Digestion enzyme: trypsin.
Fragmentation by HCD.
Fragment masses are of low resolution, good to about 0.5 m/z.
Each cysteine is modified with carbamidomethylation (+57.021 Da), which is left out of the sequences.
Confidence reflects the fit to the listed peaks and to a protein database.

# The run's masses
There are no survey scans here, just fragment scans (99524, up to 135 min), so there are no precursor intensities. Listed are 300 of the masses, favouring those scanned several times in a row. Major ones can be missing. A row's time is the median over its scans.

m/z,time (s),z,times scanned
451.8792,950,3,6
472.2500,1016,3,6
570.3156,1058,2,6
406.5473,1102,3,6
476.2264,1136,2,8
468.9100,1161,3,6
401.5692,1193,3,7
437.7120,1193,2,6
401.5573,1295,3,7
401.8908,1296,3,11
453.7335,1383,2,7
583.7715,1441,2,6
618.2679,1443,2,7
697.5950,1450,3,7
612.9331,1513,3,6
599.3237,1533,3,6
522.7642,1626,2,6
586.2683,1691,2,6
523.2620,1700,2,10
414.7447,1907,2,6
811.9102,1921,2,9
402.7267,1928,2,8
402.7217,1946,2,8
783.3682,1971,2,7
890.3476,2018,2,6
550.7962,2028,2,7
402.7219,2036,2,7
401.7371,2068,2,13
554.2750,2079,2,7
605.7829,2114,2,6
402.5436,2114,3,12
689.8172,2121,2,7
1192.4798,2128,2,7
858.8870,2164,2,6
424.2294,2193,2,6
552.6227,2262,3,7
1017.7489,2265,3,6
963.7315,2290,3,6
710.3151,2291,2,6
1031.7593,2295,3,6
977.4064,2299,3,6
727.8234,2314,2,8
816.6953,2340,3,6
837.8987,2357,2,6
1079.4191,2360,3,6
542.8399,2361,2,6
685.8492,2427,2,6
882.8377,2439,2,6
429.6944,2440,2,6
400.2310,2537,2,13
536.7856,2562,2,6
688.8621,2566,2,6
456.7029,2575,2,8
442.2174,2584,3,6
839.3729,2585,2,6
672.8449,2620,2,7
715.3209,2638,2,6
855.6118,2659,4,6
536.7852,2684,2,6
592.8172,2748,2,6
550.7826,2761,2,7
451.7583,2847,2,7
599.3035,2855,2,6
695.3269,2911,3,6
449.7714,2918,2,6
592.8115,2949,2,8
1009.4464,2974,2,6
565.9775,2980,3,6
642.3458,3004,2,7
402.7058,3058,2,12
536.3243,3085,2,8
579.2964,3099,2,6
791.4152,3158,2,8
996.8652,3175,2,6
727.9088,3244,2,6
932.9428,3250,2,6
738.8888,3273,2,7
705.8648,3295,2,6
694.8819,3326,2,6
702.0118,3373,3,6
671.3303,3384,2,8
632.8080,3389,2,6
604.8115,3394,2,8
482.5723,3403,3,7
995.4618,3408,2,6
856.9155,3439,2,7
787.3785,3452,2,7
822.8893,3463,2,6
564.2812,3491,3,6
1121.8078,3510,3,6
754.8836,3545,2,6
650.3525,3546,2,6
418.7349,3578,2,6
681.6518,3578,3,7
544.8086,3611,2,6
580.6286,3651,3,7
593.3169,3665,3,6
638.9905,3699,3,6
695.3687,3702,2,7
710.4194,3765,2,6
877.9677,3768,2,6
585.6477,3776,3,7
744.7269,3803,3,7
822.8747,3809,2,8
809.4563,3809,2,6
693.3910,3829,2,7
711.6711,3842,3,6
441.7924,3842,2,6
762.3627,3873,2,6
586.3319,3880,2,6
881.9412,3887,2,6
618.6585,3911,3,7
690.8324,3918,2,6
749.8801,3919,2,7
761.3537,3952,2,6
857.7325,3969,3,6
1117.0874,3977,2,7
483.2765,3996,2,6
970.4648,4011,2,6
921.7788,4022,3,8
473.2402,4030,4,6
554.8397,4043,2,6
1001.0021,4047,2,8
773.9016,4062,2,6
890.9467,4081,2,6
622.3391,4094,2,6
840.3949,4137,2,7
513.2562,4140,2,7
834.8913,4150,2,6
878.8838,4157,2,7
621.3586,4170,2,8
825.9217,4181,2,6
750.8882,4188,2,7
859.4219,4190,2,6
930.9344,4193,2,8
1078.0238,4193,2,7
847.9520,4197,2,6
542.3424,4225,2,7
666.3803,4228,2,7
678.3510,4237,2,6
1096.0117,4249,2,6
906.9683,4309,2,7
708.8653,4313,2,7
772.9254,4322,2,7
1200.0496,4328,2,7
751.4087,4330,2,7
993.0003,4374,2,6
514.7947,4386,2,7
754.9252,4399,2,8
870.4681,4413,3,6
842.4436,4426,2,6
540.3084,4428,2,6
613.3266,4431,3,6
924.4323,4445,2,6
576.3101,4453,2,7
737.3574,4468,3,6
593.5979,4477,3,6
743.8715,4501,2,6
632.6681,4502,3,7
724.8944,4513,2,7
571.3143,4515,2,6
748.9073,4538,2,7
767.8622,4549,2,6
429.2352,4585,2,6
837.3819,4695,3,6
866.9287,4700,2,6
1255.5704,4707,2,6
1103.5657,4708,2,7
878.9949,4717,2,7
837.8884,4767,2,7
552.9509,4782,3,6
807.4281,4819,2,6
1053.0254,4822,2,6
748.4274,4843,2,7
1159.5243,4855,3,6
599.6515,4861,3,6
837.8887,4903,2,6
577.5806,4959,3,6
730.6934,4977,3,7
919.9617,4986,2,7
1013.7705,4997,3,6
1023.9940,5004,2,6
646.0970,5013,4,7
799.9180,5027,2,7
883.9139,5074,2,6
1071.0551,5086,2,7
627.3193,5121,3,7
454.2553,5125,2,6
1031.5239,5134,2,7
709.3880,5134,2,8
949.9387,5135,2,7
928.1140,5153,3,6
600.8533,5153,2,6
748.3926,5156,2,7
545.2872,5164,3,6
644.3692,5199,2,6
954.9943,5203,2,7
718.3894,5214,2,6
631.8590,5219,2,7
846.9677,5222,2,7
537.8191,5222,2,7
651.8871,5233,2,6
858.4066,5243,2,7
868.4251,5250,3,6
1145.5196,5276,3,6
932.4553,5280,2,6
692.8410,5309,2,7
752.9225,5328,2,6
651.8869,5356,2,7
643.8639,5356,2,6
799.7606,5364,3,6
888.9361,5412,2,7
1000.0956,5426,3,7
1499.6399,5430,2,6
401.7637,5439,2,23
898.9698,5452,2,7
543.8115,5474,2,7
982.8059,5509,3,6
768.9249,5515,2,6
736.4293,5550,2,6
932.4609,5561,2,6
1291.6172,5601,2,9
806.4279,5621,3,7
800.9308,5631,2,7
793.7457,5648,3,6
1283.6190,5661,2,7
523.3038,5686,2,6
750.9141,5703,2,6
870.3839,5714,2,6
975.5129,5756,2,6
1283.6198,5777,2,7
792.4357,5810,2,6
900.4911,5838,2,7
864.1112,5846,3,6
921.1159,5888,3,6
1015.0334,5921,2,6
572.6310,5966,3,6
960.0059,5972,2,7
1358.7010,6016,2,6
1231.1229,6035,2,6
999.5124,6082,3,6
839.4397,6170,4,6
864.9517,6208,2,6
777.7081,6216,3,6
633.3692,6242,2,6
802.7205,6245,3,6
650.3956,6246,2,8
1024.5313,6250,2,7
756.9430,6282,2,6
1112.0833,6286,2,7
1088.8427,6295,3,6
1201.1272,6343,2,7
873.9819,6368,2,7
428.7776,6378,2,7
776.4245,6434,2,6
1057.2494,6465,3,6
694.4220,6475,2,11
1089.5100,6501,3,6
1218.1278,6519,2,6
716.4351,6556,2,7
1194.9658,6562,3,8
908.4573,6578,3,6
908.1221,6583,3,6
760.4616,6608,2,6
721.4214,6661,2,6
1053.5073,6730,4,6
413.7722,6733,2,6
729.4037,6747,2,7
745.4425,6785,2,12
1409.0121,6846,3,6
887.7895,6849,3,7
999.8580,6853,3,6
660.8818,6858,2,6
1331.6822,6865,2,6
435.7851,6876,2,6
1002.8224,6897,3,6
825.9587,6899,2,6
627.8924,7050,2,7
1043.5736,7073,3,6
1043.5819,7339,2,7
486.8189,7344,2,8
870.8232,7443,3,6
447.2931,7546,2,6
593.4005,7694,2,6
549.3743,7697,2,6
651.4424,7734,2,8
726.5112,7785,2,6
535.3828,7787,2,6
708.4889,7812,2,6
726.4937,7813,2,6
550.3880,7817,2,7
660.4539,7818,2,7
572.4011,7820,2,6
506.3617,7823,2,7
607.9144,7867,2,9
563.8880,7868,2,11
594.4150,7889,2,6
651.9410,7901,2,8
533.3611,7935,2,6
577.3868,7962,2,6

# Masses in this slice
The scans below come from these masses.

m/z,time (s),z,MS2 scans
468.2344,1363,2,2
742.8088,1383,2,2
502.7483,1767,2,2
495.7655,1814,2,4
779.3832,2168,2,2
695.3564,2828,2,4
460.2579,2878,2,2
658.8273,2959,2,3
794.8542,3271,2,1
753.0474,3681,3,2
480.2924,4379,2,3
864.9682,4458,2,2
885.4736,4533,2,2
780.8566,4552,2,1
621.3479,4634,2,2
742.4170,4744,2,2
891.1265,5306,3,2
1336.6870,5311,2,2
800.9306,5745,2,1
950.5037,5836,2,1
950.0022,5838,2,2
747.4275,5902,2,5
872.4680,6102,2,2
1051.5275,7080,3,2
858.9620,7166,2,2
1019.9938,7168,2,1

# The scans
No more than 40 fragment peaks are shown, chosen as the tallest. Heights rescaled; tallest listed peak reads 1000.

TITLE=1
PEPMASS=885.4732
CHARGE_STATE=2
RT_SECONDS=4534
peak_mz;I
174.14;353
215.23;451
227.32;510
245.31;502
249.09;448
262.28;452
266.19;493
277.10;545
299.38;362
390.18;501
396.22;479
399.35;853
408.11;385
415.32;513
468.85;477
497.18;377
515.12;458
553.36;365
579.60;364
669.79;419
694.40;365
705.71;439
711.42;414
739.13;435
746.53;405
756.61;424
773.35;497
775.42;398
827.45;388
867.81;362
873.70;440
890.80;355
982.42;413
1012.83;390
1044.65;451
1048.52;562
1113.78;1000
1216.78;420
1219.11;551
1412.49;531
Call: VDAELETANAGGAVIAIR
ID confidence: probable, 90%
Ion assignments: 215.23 -> b2; 415.32 -> b4; 756.61 -> y8; 827.45 -> y9; 1012.83 -> y11; 1113.78 -> y12

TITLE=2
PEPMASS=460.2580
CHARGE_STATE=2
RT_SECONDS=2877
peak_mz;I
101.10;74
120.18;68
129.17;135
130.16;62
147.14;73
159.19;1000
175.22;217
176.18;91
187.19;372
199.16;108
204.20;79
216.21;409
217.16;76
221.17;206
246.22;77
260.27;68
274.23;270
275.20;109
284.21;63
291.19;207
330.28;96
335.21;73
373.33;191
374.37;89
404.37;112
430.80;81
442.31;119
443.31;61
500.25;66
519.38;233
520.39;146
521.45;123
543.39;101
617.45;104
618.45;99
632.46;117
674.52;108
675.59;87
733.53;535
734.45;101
Call: SVTIDLSGK
ID confidence: confident, 99%
Ion assignments: 129.17 -> y1-18; 147.14 -> y1; 159.19 -> a2; 187.19 -> b2; 204.20 -> y2; 274.23 -> y3-17; 291.19 -> y3; 373.33 -> a4; 404.37 -> y4; 519.38 -> y5; 632.46 -> y6; 733.53 -> y7; 734.45 -> y7 iso1

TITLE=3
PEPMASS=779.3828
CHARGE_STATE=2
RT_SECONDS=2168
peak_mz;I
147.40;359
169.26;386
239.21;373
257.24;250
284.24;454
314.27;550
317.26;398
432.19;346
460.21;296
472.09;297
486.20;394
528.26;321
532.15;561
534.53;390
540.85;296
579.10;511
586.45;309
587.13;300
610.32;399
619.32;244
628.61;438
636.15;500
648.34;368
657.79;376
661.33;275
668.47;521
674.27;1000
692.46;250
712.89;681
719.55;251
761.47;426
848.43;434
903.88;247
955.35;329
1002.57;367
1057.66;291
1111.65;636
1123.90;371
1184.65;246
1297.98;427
Call: M(ox)IVSTYQATSGAGQK
ID confidence: probable, 90%
Ion assignments: 147.40 -> y1; 257.24 -> y2-18; 314.27 -> y3-18; 460.21 -> y5; 648.34 -> y7; 719.55 -> y8; 1111.65 -> y11; 1297.98 -> y13

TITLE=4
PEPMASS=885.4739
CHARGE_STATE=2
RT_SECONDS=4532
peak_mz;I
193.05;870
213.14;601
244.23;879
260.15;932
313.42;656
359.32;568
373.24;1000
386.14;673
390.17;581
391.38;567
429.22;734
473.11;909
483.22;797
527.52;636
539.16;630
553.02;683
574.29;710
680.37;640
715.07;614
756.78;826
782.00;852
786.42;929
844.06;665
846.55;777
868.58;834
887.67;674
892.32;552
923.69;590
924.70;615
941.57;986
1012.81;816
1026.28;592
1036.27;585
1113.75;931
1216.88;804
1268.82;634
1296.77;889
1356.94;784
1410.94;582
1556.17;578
The same precursor as scan 1 and at about the same time. Shared peaks include scan 1's y8, y11 and y12.
Call: VDAELETANAGGAVIAIR
ID confidence: probable, 90%
Ion assignments: 359.32 -> y3; 756.78 -> y8; 941.57 -> y10; 1012.81 -> y11; 1113.75 -> y12; 1556.17 -> y16

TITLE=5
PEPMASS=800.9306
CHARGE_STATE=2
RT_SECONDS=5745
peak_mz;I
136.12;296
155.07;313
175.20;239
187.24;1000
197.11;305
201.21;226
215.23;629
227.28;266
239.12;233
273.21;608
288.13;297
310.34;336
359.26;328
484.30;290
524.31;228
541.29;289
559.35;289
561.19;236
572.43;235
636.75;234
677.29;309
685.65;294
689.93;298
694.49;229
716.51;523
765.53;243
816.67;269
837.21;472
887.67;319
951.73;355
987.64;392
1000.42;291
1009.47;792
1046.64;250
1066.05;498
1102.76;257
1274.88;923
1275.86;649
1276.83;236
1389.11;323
Call: EALTAGAATVDELLAR
ID confidence: probable, 90%
Ion assignments: 175.20 -> y1; 201.21 -> b2; 359.26 -> y3; 685.65 -> b8; 716.51 -> y6; 987.64 -> y9; 1000.42 -> b11

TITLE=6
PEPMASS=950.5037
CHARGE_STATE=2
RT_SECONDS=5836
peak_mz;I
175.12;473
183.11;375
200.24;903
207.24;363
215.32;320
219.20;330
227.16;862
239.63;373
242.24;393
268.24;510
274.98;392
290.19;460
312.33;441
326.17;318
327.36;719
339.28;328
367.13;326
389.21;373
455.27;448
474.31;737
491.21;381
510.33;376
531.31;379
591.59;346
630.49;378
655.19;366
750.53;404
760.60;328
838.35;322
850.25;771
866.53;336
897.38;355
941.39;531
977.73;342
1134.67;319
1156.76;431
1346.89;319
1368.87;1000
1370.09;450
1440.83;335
Call: LQFAAPDALADNIVVADR at M+1
ID confidence: likely, 70%
Ion assignments: 175.12 -> y1; 242.24 -> b2; 290.19 -> y2; 389.21 -> b3; 531.31 -> b5; 941.39 -> precursor-18^2+; 1156.76 -> y11; 1368.87 -> y13

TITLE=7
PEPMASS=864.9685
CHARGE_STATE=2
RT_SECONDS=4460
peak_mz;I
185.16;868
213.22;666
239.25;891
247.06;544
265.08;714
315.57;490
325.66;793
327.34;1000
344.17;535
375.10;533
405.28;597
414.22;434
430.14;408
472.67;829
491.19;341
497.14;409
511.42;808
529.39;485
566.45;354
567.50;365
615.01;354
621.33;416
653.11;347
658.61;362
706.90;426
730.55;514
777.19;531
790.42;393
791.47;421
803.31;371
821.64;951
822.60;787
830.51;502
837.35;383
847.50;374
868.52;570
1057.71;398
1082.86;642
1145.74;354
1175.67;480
Call: LYGEALTLAQSAPPAAR
ID confidence: likely, 75%
Ion assignments: 414.22 -> y4; 511.42 -> y5; 868.52 -> y9; 1082.86 -> y11

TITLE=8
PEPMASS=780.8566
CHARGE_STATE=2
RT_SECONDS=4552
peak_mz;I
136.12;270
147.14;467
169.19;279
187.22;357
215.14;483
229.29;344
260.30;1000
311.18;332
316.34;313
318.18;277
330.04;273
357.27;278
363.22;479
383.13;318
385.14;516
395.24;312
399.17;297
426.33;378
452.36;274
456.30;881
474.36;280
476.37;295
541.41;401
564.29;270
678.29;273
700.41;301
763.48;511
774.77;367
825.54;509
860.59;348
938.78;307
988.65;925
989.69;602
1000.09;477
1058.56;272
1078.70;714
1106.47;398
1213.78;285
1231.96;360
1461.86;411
Call: VDDSGVYFDSLTKD
ID confidence: confident, 99%
Ion assignments: 136.12 -> immonium Y; 187.22 -> a2; 215.14 -> b2; 330.04 -> b3; 363.22 -> y3; 399.17 -> b4-18; 456.30 -> b5-18; 474.36 -> b5; 476.37 -> y4; 678.29 -> y6; 825.54 -> y7; 988.65 -> y8; 989.69 -> y8 iso1; 1213.78 -> y11-18; 1231.96 -> y11; 1461.86 -> y13

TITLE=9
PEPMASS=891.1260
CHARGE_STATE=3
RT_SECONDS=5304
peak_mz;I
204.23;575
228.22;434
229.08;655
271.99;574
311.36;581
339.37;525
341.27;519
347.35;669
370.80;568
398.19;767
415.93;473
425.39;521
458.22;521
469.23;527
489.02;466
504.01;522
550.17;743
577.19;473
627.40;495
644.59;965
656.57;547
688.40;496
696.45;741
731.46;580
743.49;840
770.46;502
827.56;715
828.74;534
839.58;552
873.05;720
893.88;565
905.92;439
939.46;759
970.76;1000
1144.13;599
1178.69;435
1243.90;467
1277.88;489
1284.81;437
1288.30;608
Call: QQVISDNAAGANDTGSTAVQVALLTAR
ID confidence: probable, 90%
Ion assignments: 228.22 -> y2-18; 347.35 -> y3; 469.23 -> b4; 644.59 -> y6; 743.49 -> y7; 873.05 -> y18^2+; 970.76 -> y9; 1284.81 -> b13

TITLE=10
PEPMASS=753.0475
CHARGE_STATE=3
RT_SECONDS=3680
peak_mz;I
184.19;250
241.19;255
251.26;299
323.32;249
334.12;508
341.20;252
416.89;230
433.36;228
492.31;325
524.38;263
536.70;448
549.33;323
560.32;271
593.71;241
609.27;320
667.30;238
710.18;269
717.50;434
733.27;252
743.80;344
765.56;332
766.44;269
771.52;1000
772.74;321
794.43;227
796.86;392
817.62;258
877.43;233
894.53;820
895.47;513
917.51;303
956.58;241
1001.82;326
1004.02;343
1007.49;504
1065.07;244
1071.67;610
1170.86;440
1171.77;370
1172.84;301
Call: HIIQGPM(ox)YDVSGTAPVNVTNK
ID confidence: probable, 90%
Ion assignments: 251.26 -> b2; 492.31 -> b4; 536.70 -> b9^2+; 549.33 -> b5; 593.71 -> y12^2+; 733.27 -> y14^2+; 743.80 -> b14^2+; 771.52 -> y7; 956.58 -> b8; 1004.02 -> y19^2+; 1071.67 -> b9

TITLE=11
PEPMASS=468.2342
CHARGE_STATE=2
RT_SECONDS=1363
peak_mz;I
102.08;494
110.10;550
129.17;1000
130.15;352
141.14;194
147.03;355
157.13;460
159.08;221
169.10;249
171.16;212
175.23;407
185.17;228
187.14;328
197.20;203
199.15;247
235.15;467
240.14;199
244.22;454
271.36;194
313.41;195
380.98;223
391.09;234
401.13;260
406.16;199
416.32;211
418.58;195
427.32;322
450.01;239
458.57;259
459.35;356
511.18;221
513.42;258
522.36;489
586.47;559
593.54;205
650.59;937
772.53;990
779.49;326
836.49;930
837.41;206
Call: VGEGASM(ox)IR
ID confidence: confident, 99%
Ion assignments: 129.17 -> a2; 157.13 -> b2; 175.23 -> y1; 271.36 -> y2-17; 459.35 -> precursor-18^2+; 522.36 -> y4; 593.54 -> y5; 650.59 -> y6; 779.49 -> y7; 836.49 -> y8; 837.41 -> y8 iso1

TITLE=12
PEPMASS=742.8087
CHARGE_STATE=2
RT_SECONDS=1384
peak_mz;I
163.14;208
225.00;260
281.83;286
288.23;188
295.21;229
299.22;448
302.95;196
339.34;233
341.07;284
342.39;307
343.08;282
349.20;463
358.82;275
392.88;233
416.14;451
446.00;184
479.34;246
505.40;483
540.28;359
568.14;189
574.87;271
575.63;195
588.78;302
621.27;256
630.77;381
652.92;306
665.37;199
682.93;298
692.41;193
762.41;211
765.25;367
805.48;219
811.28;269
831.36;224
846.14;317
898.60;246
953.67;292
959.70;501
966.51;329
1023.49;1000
Call: GM(ox)GSLGAM(ox)DQGSADR
ID confidence: probable, 90%
Ion assignments: 349.20 -> b4; 505.40 -> y5; 966.51 -> y9; 1023.49 -> y10

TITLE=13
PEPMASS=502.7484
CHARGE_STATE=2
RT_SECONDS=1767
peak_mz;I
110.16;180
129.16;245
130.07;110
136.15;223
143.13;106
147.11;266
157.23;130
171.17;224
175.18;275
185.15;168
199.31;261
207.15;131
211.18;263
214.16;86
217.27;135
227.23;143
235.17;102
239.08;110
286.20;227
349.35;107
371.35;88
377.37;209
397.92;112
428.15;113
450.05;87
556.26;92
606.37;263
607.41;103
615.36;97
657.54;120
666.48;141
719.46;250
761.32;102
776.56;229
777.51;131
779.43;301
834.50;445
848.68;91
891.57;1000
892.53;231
Call: LGDLNDTEK
ID confidence: confident, 99%
Ion assignments: 129.16 -> y1-18; 143.13 -> a2; 147.11 -> y1; 171.17 -> b2; 286.20 -> b3; 371.35 -> a4; 377.37 -> y3; 606.37 -> y5; 607.41 -> y5 iso1; 719.46 -> y6; 834.50 -> y7; 891.57 -> y8; 892.53 -> y8 iso1

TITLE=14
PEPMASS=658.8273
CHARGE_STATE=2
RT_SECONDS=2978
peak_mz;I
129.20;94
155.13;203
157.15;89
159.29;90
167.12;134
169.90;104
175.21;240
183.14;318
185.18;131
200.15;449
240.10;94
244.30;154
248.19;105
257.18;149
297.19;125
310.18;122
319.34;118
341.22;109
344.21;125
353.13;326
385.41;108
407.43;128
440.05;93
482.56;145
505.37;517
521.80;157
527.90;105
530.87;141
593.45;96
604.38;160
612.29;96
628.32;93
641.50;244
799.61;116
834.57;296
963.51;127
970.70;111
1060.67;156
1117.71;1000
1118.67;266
Call: AQGPETEVWATK
ID confidence: confident, 99%
Ion assignments: 129.20 -> y1-18; 159.29 -> immonium W; 183.14 -> b2-17; 200.15 -> b2; 240.10 -> b3-17; 248.19 -> y2; 257.18 -> b3; 319.34 -> y3; 482.56 -> y8^2+; 505.37 -> y4; 530.87 -> y9^2+; 604.38 -> y5; 834.57 -> y7; 963.51 -> y8; 1060.67 -> y9; 1117.71 -> y10; 1118.67 -> y10 iso1

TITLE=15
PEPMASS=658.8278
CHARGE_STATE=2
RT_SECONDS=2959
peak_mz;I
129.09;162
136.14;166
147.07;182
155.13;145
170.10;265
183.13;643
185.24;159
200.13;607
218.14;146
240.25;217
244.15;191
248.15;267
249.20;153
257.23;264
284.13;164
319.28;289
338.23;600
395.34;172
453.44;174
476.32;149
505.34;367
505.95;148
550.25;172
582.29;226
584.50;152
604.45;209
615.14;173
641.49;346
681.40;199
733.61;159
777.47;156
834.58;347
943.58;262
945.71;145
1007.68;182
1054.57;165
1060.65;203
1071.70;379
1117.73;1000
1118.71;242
The same precursor as scan 14 and at about the same time. Shared peaks include that scan's b3, y2, y3, y4, y5, y7, y9 and y10.
Call: AQGPETEVWATK
ID confidence: confident, 99%
Ion assignments: 129.09 -> y1-18; 147.07 -> y1; 183.13 -> b2-17; 200.13 -> b2; 240.25 -> b3-17; 248.15 -> y2; 257.23 -> b3; 319.28 -> y3; 505.34 -> y4; 584.50 -> b6; 604.45 -> y5; 733.61 -> y6; 834.58 -> y7; 1060.65 -> y9; 1117.73 -> y10; 1118.71 -> y10 iso1

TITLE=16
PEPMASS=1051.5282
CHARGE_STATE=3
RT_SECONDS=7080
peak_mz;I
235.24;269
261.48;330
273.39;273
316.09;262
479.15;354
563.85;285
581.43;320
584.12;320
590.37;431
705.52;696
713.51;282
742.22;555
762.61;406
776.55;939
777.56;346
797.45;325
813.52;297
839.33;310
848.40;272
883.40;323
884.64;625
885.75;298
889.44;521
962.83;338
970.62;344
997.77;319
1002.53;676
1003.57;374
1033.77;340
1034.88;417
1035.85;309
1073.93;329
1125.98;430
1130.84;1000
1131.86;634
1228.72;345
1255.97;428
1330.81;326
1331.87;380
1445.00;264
Call: VYVPHGMNVQVAEGEVIEAGALLADASEGAR
ID confidence: probable, 90%
Ion assignments: 235.24 -> a2; 590.37 -> y6; 705.52 -> y7; 776.55 -> y8; 777.56 -> y8 iso1; 889.44 -> y9; 997.77 -> b9; 1002.53 -> y10; 1003.57 -> y10 iso1; 1073.93 -> y11; 1130.84 -> y12; 1131.86 -> y12 iso1; 1330.81 -> y14

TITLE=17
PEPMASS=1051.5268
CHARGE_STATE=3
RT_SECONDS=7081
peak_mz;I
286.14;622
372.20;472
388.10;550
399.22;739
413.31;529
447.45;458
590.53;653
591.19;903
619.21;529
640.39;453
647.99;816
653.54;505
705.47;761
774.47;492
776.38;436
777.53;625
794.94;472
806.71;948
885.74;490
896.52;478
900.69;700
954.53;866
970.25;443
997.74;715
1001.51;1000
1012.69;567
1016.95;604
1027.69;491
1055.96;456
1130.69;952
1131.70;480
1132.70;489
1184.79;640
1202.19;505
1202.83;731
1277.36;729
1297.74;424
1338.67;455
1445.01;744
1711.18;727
Same precursor as scan 16 and at about the same time. The peaks in common include scan 16's b9, y6, y7, y8 and y12.
Call: VYVPHGMNVQVAEGEVIEAGALLADASEGAR
ID confidence: probable, 90%
Ion assignments: 590.53 -> y6; 653.54 -> b6; 705.47 -> y7; 776.38 -> y8; 997.74 -> b9; 1130.69 -> y12; 1131.70 -> y12 iso1; 1132.70 -> b22^2+

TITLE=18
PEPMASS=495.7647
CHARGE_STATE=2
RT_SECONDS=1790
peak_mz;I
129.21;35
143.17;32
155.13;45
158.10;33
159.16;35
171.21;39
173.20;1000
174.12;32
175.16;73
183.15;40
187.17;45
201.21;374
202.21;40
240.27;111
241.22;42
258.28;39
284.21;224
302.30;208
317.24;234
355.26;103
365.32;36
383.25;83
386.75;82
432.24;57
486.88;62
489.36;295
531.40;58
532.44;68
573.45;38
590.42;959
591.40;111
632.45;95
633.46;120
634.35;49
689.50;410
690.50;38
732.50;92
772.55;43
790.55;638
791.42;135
Call: SLTVTGDAAR
ID confidence: confident, 99%
Ion assignments: 173.20 -> a2; 175.16 -> y1; 183.15 -> b2-18; 201.21 -> b2; 284.21 -> b3-18; 302.30 -> b3; 317.24 -> y3; 383.25 -> b4-18; 432.24 -> y4; 486.88 -> precursor-18^2+; 489.36 -> y5; 531.40 -> a6; 573.45 -> y6-17; 590.42 -> y6; 591.40 -> y6 iso1; 689.50 -> y7; 690.50 -> y7 iso1; 772.55 -> y8-18; 790.55 -> y8; 791.42 -> y8 iso1

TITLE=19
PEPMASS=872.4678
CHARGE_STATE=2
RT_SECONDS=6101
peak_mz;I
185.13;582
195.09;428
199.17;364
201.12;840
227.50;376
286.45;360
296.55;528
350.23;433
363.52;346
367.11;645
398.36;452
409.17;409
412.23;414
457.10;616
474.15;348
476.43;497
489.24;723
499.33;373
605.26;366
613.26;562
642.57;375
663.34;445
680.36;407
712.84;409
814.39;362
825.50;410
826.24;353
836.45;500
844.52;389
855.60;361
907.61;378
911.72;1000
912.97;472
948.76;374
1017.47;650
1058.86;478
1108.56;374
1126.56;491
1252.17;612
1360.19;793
Call: EALAADDFPTQIALLR
ID confidence: probable, 90%
Ion assignments: 201.12 -> b2; 286.45 -> a3; 911.72 -> y8; 1058.86 -> y9

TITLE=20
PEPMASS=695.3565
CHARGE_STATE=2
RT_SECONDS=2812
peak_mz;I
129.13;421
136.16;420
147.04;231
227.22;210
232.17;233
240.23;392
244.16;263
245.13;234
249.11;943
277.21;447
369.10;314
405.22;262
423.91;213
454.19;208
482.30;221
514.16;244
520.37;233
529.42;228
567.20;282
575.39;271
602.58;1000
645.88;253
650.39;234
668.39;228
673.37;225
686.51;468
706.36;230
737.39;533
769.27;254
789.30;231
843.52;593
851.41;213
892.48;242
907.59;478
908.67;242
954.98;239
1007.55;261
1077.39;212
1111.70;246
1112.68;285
Call: VSPAQGISLM(ox)QDK
ID confidence: confident, 99%
Ion assignments: 129.13 -> y1-18; 147.04 -> y1; 244.16 -> y2-18; 369.10 -> y6^2+; 454.19 -> y8^2+; 520.37 -> y4-17; 602.58 -> y11^2+; 645.88 -> y12^2+; 650.39 -> y5; 686.51 -> precursor-18^2+; 737.39 -> y6; 907.59 -> y8; 908.67 -> y8 iso1; 1111.70 -> b11-17

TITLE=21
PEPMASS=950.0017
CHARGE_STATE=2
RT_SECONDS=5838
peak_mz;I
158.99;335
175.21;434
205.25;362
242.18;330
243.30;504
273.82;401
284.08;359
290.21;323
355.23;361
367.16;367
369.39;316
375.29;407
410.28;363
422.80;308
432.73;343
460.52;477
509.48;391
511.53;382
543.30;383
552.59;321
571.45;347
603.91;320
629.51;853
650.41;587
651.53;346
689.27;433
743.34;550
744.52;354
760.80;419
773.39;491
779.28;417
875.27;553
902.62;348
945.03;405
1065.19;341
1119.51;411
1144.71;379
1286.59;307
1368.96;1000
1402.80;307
Call: LQFAAPDALADNIVVADR
ID confidence: probable, 90%
Ion assignments: 175.21 -> y1; 242.18 -> b2; 290.21 -> y2; 460.52 -> y4 or b4; 743.34 -> b7; 1368.96 -> y13

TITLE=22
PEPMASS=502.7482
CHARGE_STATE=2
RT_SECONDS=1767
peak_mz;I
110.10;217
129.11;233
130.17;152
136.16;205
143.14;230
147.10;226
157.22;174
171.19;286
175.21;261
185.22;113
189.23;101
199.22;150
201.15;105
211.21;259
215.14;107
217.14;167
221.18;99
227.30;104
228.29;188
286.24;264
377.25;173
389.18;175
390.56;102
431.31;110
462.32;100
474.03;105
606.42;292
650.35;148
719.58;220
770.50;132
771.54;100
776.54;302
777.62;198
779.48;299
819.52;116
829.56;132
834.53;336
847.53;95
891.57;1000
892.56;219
The same precursor as scan 13 and at about the same time. Shared peaks include scan 13's b2, b3, y1, y3, y5, y6, y7 and y8.
Call: LGDLNDTEK
ID confidence: confident, 99%
Ion assignments: 129.11 -> y1-18; 143.14 -> a2; 147.10 -> y1; 171.19 -> b2; 286.24 -> b3; 377.25 -> y3; 606.42 -> y5; 719.58 -> y6; 834.53 -> y7; 891.57 -> y8; 892.56 -> y8 iso1

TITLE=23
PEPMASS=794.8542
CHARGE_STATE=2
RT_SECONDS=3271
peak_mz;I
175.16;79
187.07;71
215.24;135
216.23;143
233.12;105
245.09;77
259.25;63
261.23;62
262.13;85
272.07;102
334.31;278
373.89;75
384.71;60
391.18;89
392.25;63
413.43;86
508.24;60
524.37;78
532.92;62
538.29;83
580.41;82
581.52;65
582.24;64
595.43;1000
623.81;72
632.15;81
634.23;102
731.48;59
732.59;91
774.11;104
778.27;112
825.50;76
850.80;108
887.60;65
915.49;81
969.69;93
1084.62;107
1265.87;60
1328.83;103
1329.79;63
Call: FLDEDATYTEEQK
ID confidence: probable, 90%
Ion assignments: 233.12 -> a2; 261.23 -> b2; 634.23 -> y5; 969.69 -> y8; 1084.62 -> y9; 1328.83 -> y11; 1329.79 -> y11 iso1

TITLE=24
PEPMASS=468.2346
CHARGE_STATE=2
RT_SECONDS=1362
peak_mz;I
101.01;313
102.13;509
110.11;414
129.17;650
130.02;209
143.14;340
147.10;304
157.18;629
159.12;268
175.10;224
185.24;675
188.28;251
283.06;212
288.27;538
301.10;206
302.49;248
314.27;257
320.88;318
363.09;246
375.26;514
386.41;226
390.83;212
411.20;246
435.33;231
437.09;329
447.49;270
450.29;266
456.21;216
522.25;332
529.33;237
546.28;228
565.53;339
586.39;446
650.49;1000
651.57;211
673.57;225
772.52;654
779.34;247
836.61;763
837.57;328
The same precursor as scan 11 and at about the same time. Recurring here: scan 11's b2, y1, y4, y6, y7 and y8.
Call: VGEGASM(ox)IR
ID confidence: confident, 99%
Ion assignments: 129.17 -> a2; 157.18 -> b2; 175.10 -> y1; 288.27 -> y2; 435.33 -> y3; 522.25 -> y4; 650.49 -> y6; 651.57 -> y6 iso1; 779.34 -> y7; 836.61 -> y8; 837.57 -> y8 iso1

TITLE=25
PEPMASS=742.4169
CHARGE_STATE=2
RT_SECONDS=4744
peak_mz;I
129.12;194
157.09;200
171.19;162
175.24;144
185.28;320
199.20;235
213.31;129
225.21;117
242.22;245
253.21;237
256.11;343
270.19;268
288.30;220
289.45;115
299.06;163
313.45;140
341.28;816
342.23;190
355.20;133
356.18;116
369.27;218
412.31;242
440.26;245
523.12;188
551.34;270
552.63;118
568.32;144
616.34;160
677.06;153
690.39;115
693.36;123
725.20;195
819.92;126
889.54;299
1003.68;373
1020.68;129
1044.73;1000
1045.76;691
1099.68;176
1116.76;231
Call: VVAAVPGGGPYLDLR
ID confidence: confident, 99%
Ion assignments: 157.09 -> y1-18; 171.19 -> a2; 175.24 -> y1; 199.20 -> b2; 242.22 -> a3; 253.21 -> b3-17; 270.19 -> b3; 288.30 -> y2; 341.28 -> b4; 412.31 -> a5; 440.26 -> b5; 523.12 -> y10^2+; 690.39 -> b9-18; 1044.73 -> y10; 1045.76 -> y10 iso1

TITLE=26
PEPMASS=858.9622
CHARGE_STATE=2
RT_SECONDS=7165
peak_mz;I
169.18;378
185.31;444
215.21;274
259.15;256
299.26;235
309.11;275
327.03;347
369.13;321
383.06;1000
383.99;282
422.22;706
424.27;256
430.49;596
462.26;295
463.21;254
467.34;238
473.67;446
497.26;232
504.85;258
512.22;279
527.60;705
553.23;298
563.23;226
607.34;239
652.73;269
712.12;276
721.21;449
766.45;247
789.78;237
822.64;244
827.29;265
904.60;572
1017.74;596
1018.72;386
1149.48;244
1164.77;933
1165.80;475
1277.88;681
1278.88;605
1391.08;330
Call: SAPAIIFIDEIDSIGR
ID confidence: probable, 90%
Ion assignments: 215.21 -> y2-17; 299.26 -> a4; 309.11 -> b4-18; 553.23 -> b6; 789.78 -> y7; 904.60 -> y8; 1017.74 -> y9; 1018.72 -> y9 iso1; 1164.77 -> y10; 1165.80 -> y10 iso1; 1277.88 -> y11; 1278.88 -> y11 iso1; 1391.08 -> y12

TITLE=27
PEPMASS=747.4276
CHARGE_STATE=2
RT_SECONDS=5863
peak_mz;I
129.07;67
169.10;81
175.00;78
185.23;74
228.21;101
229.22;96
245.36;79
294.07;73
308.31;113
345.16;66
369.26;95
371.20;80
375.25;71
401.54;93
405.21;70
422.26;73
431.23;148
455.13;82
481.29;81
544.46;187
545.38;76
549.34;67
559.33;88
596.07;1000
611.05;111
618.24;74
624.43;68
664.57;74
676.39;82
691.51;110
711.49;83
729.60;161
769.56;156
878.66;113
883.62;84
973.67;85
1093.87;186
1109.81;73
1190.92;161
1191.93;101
Call: GVFPPINPLPSLSR
ID confidence: confident, 99%
Ion assignments: 129.07 -> a2; 175.00 -> y1; 245.36 -> y2-17; 375.25 -> y3; 401.54 -> b4; 559.33 -> y5; 596.07 -> y11^2+; 769.56 -> y7; 883.62 -> y8; 1093.87 -> y10; 1190.92 -> y11; 1191.93 -> y11 iso1

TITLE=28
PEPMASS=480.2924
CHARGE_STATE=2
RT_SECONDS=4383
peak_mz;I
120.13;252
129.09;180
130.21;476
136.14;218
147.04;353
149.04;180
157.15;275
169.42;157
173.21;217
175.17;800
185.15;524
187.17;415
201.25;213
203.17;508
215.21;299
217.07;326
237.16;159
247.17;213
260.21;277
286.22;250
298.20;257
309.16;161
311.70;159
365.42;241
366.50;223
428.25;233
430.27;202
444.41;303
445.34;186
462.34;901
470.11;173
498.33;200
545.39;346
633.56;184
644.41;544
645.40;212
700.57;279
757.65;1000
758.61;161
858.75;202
Call: TTLVDGLLK
ID confidence: confident, 99%
Ion assignments: 129.09 -> y1-18; 147.04 -> y1; 175.17 -> a2; 185.15 -> b2-18; 203.17 -> b2; 260.21 -> y2; 298.20 -> b3-18; 430.27 -> y4; 545.39 -> y5; 644.41 -> y6; 645.40 -> y6 iso1; 700.57 -> b7; 757.65 -> y7; 758.61 -> y7 iso1

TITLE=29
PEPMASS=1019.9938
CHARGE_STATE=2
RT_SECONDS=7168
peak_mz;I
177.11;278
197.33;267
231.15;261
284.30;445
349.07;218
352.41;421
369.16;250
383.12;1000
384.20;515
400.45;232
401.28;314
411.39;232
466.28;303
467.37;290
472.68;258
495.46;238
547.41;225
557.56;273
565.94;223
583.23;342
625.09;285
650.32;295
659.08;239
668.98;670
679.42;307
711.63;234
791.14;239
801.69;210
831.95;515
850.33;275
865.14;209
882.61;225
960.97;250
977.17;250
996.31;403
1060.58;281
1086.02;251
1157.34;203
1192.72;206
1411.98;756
Call: not identified

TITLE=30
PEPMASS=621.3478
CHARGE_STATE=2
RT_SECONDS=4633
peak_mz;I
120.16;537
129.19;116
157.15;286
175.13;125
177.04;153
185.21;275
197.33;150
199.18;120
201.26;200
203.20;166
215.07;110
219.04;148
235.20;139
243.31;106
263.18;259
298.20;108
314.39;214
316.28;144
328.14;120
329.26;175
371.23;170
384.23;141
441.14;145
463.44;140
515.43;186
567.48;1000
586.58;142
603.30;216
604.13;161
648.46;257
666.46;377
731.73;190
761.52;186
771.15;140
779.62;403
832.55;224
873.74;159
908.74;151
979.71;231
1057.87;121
Call: FDAEIVPVPVR
ID confidence: confident, 99%
Ion assignments: 157.15 -> y1-18; 175.13 -> y1; 235.20 -> a2; 263.18 -> b2; 316.28 -> b3-18; 371.23 -> y3; 567.48 -> y5; 666.46 -> y6; 779.62 -> y7; 908.74 -> y8; 979.71 -> y9

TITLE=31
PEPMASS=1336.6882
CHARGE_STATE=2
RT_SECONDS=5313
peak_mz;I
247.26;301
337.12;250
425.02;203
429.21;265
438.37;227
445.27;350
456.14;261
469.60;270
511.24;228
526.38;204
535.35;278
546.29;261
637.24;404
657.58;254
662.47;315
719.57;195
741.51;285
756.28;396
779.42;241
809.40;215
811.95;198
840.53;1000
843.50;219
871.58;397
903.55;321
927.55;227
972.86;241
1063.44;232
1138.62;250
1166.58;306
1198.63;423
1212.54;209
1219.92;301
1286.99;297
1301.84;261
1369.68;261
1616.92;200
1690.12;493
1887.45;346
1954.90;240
Call: QQVISDNAAGANDTGSTAVQVALLTAR at M+1
ID confidence: possible, 55%
Ion assignments: 469.60 -> b4; 809.40 -> y16^2+; 871.58 -> y8; 927.55 -> b9; 1286.99 -> y13; 1616.92 -> y16; 1887.45 -> y20

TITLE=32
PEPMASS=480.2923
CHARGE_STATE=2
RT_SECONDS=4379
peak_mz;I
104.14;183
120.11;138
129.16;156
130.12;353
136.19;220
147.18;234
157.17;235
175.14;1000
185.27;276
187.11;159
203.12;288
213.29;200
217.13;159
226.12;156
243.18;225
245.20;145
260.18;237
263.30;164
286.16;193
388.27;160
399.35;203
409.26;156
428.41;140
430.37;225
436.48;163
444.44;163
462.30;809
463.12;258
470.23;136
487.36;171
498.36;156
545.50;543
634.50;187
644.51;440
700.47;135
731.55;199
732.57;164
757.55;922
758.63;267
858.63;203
The same precursor as scan 28 and at about the same time. Shared peaks include that scan's b2, b7, y1, y2, y4, y5, y6 and y7.
Call: TTLVDGLLK
ID confidence: confident, 99%
Ion assignments: 129.16 -> y1-18; 130.12 -> y1-17; 147.18 -> y1; 175.14 -> a2; 203.12 -> b2; 260.18 -> y2; 430.37 -> y4; 545.50 -> y5; 644.51 -> y6; 700.47 -> b7; 757.55 -> y7; 758.63 -> y7 iso1; 858.63 -> y8

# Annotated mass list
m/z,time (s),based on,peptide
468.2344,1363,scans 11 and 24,VGEGASM(ox)IR
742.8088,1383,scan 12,GM(ox)GSLGAM(ox)DQGSADR
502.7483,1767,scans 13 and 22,LGDLNDTEK
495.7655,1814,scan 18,SLTVTGDAAR
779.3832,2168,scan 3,M(ox)IVSTYQATSGAGQK
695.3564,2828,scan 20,VSPAQGISLM(ox)QDK
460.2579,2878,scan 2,SVTIDLSGK
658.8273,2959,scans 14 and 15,AQGPETEVWATK
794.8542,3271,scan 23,FLDEDATYTEEQK
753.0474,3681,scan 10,HIIQGPM(ox)YDVSGTAPVNVTNK
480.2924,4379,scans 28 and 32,TTLVDGLLK
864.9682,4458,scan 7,LYGEALTLAQSAPPAAR (uncertain)
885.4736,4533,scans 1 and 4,VDAELETANAGGAVIAIR
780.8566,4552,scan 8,VDDSGVYFDSLTKD
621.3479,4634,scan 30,FDAEIVPVPVR
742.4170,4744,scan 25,VVAAVPGGGPYLDLR
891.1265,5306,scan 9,QQVISDNAAGANDTGSTAVQVALLTAR
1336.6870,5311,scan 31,QQVISDNAAGANDTGSTAVQVALLTAR at M+1 (uncertain)
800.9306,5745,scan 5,EALTAGAATVDELLAR
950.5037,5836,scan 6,LQFAAPDALADNIVVADR at M+1 (uncertain)
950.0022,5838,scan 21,LQFAAPDALADNIVVADR
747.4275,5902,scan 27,GVFPPINPLPSLSR
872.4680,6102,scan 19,EALAADDFPTQIALLR
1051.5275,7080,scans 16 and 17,VYVPHGMNVQVAEGEVIEAGALLADASEGAR
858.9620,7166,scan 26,SAPAIIFIDEIDSIGR
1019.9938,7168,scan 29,no label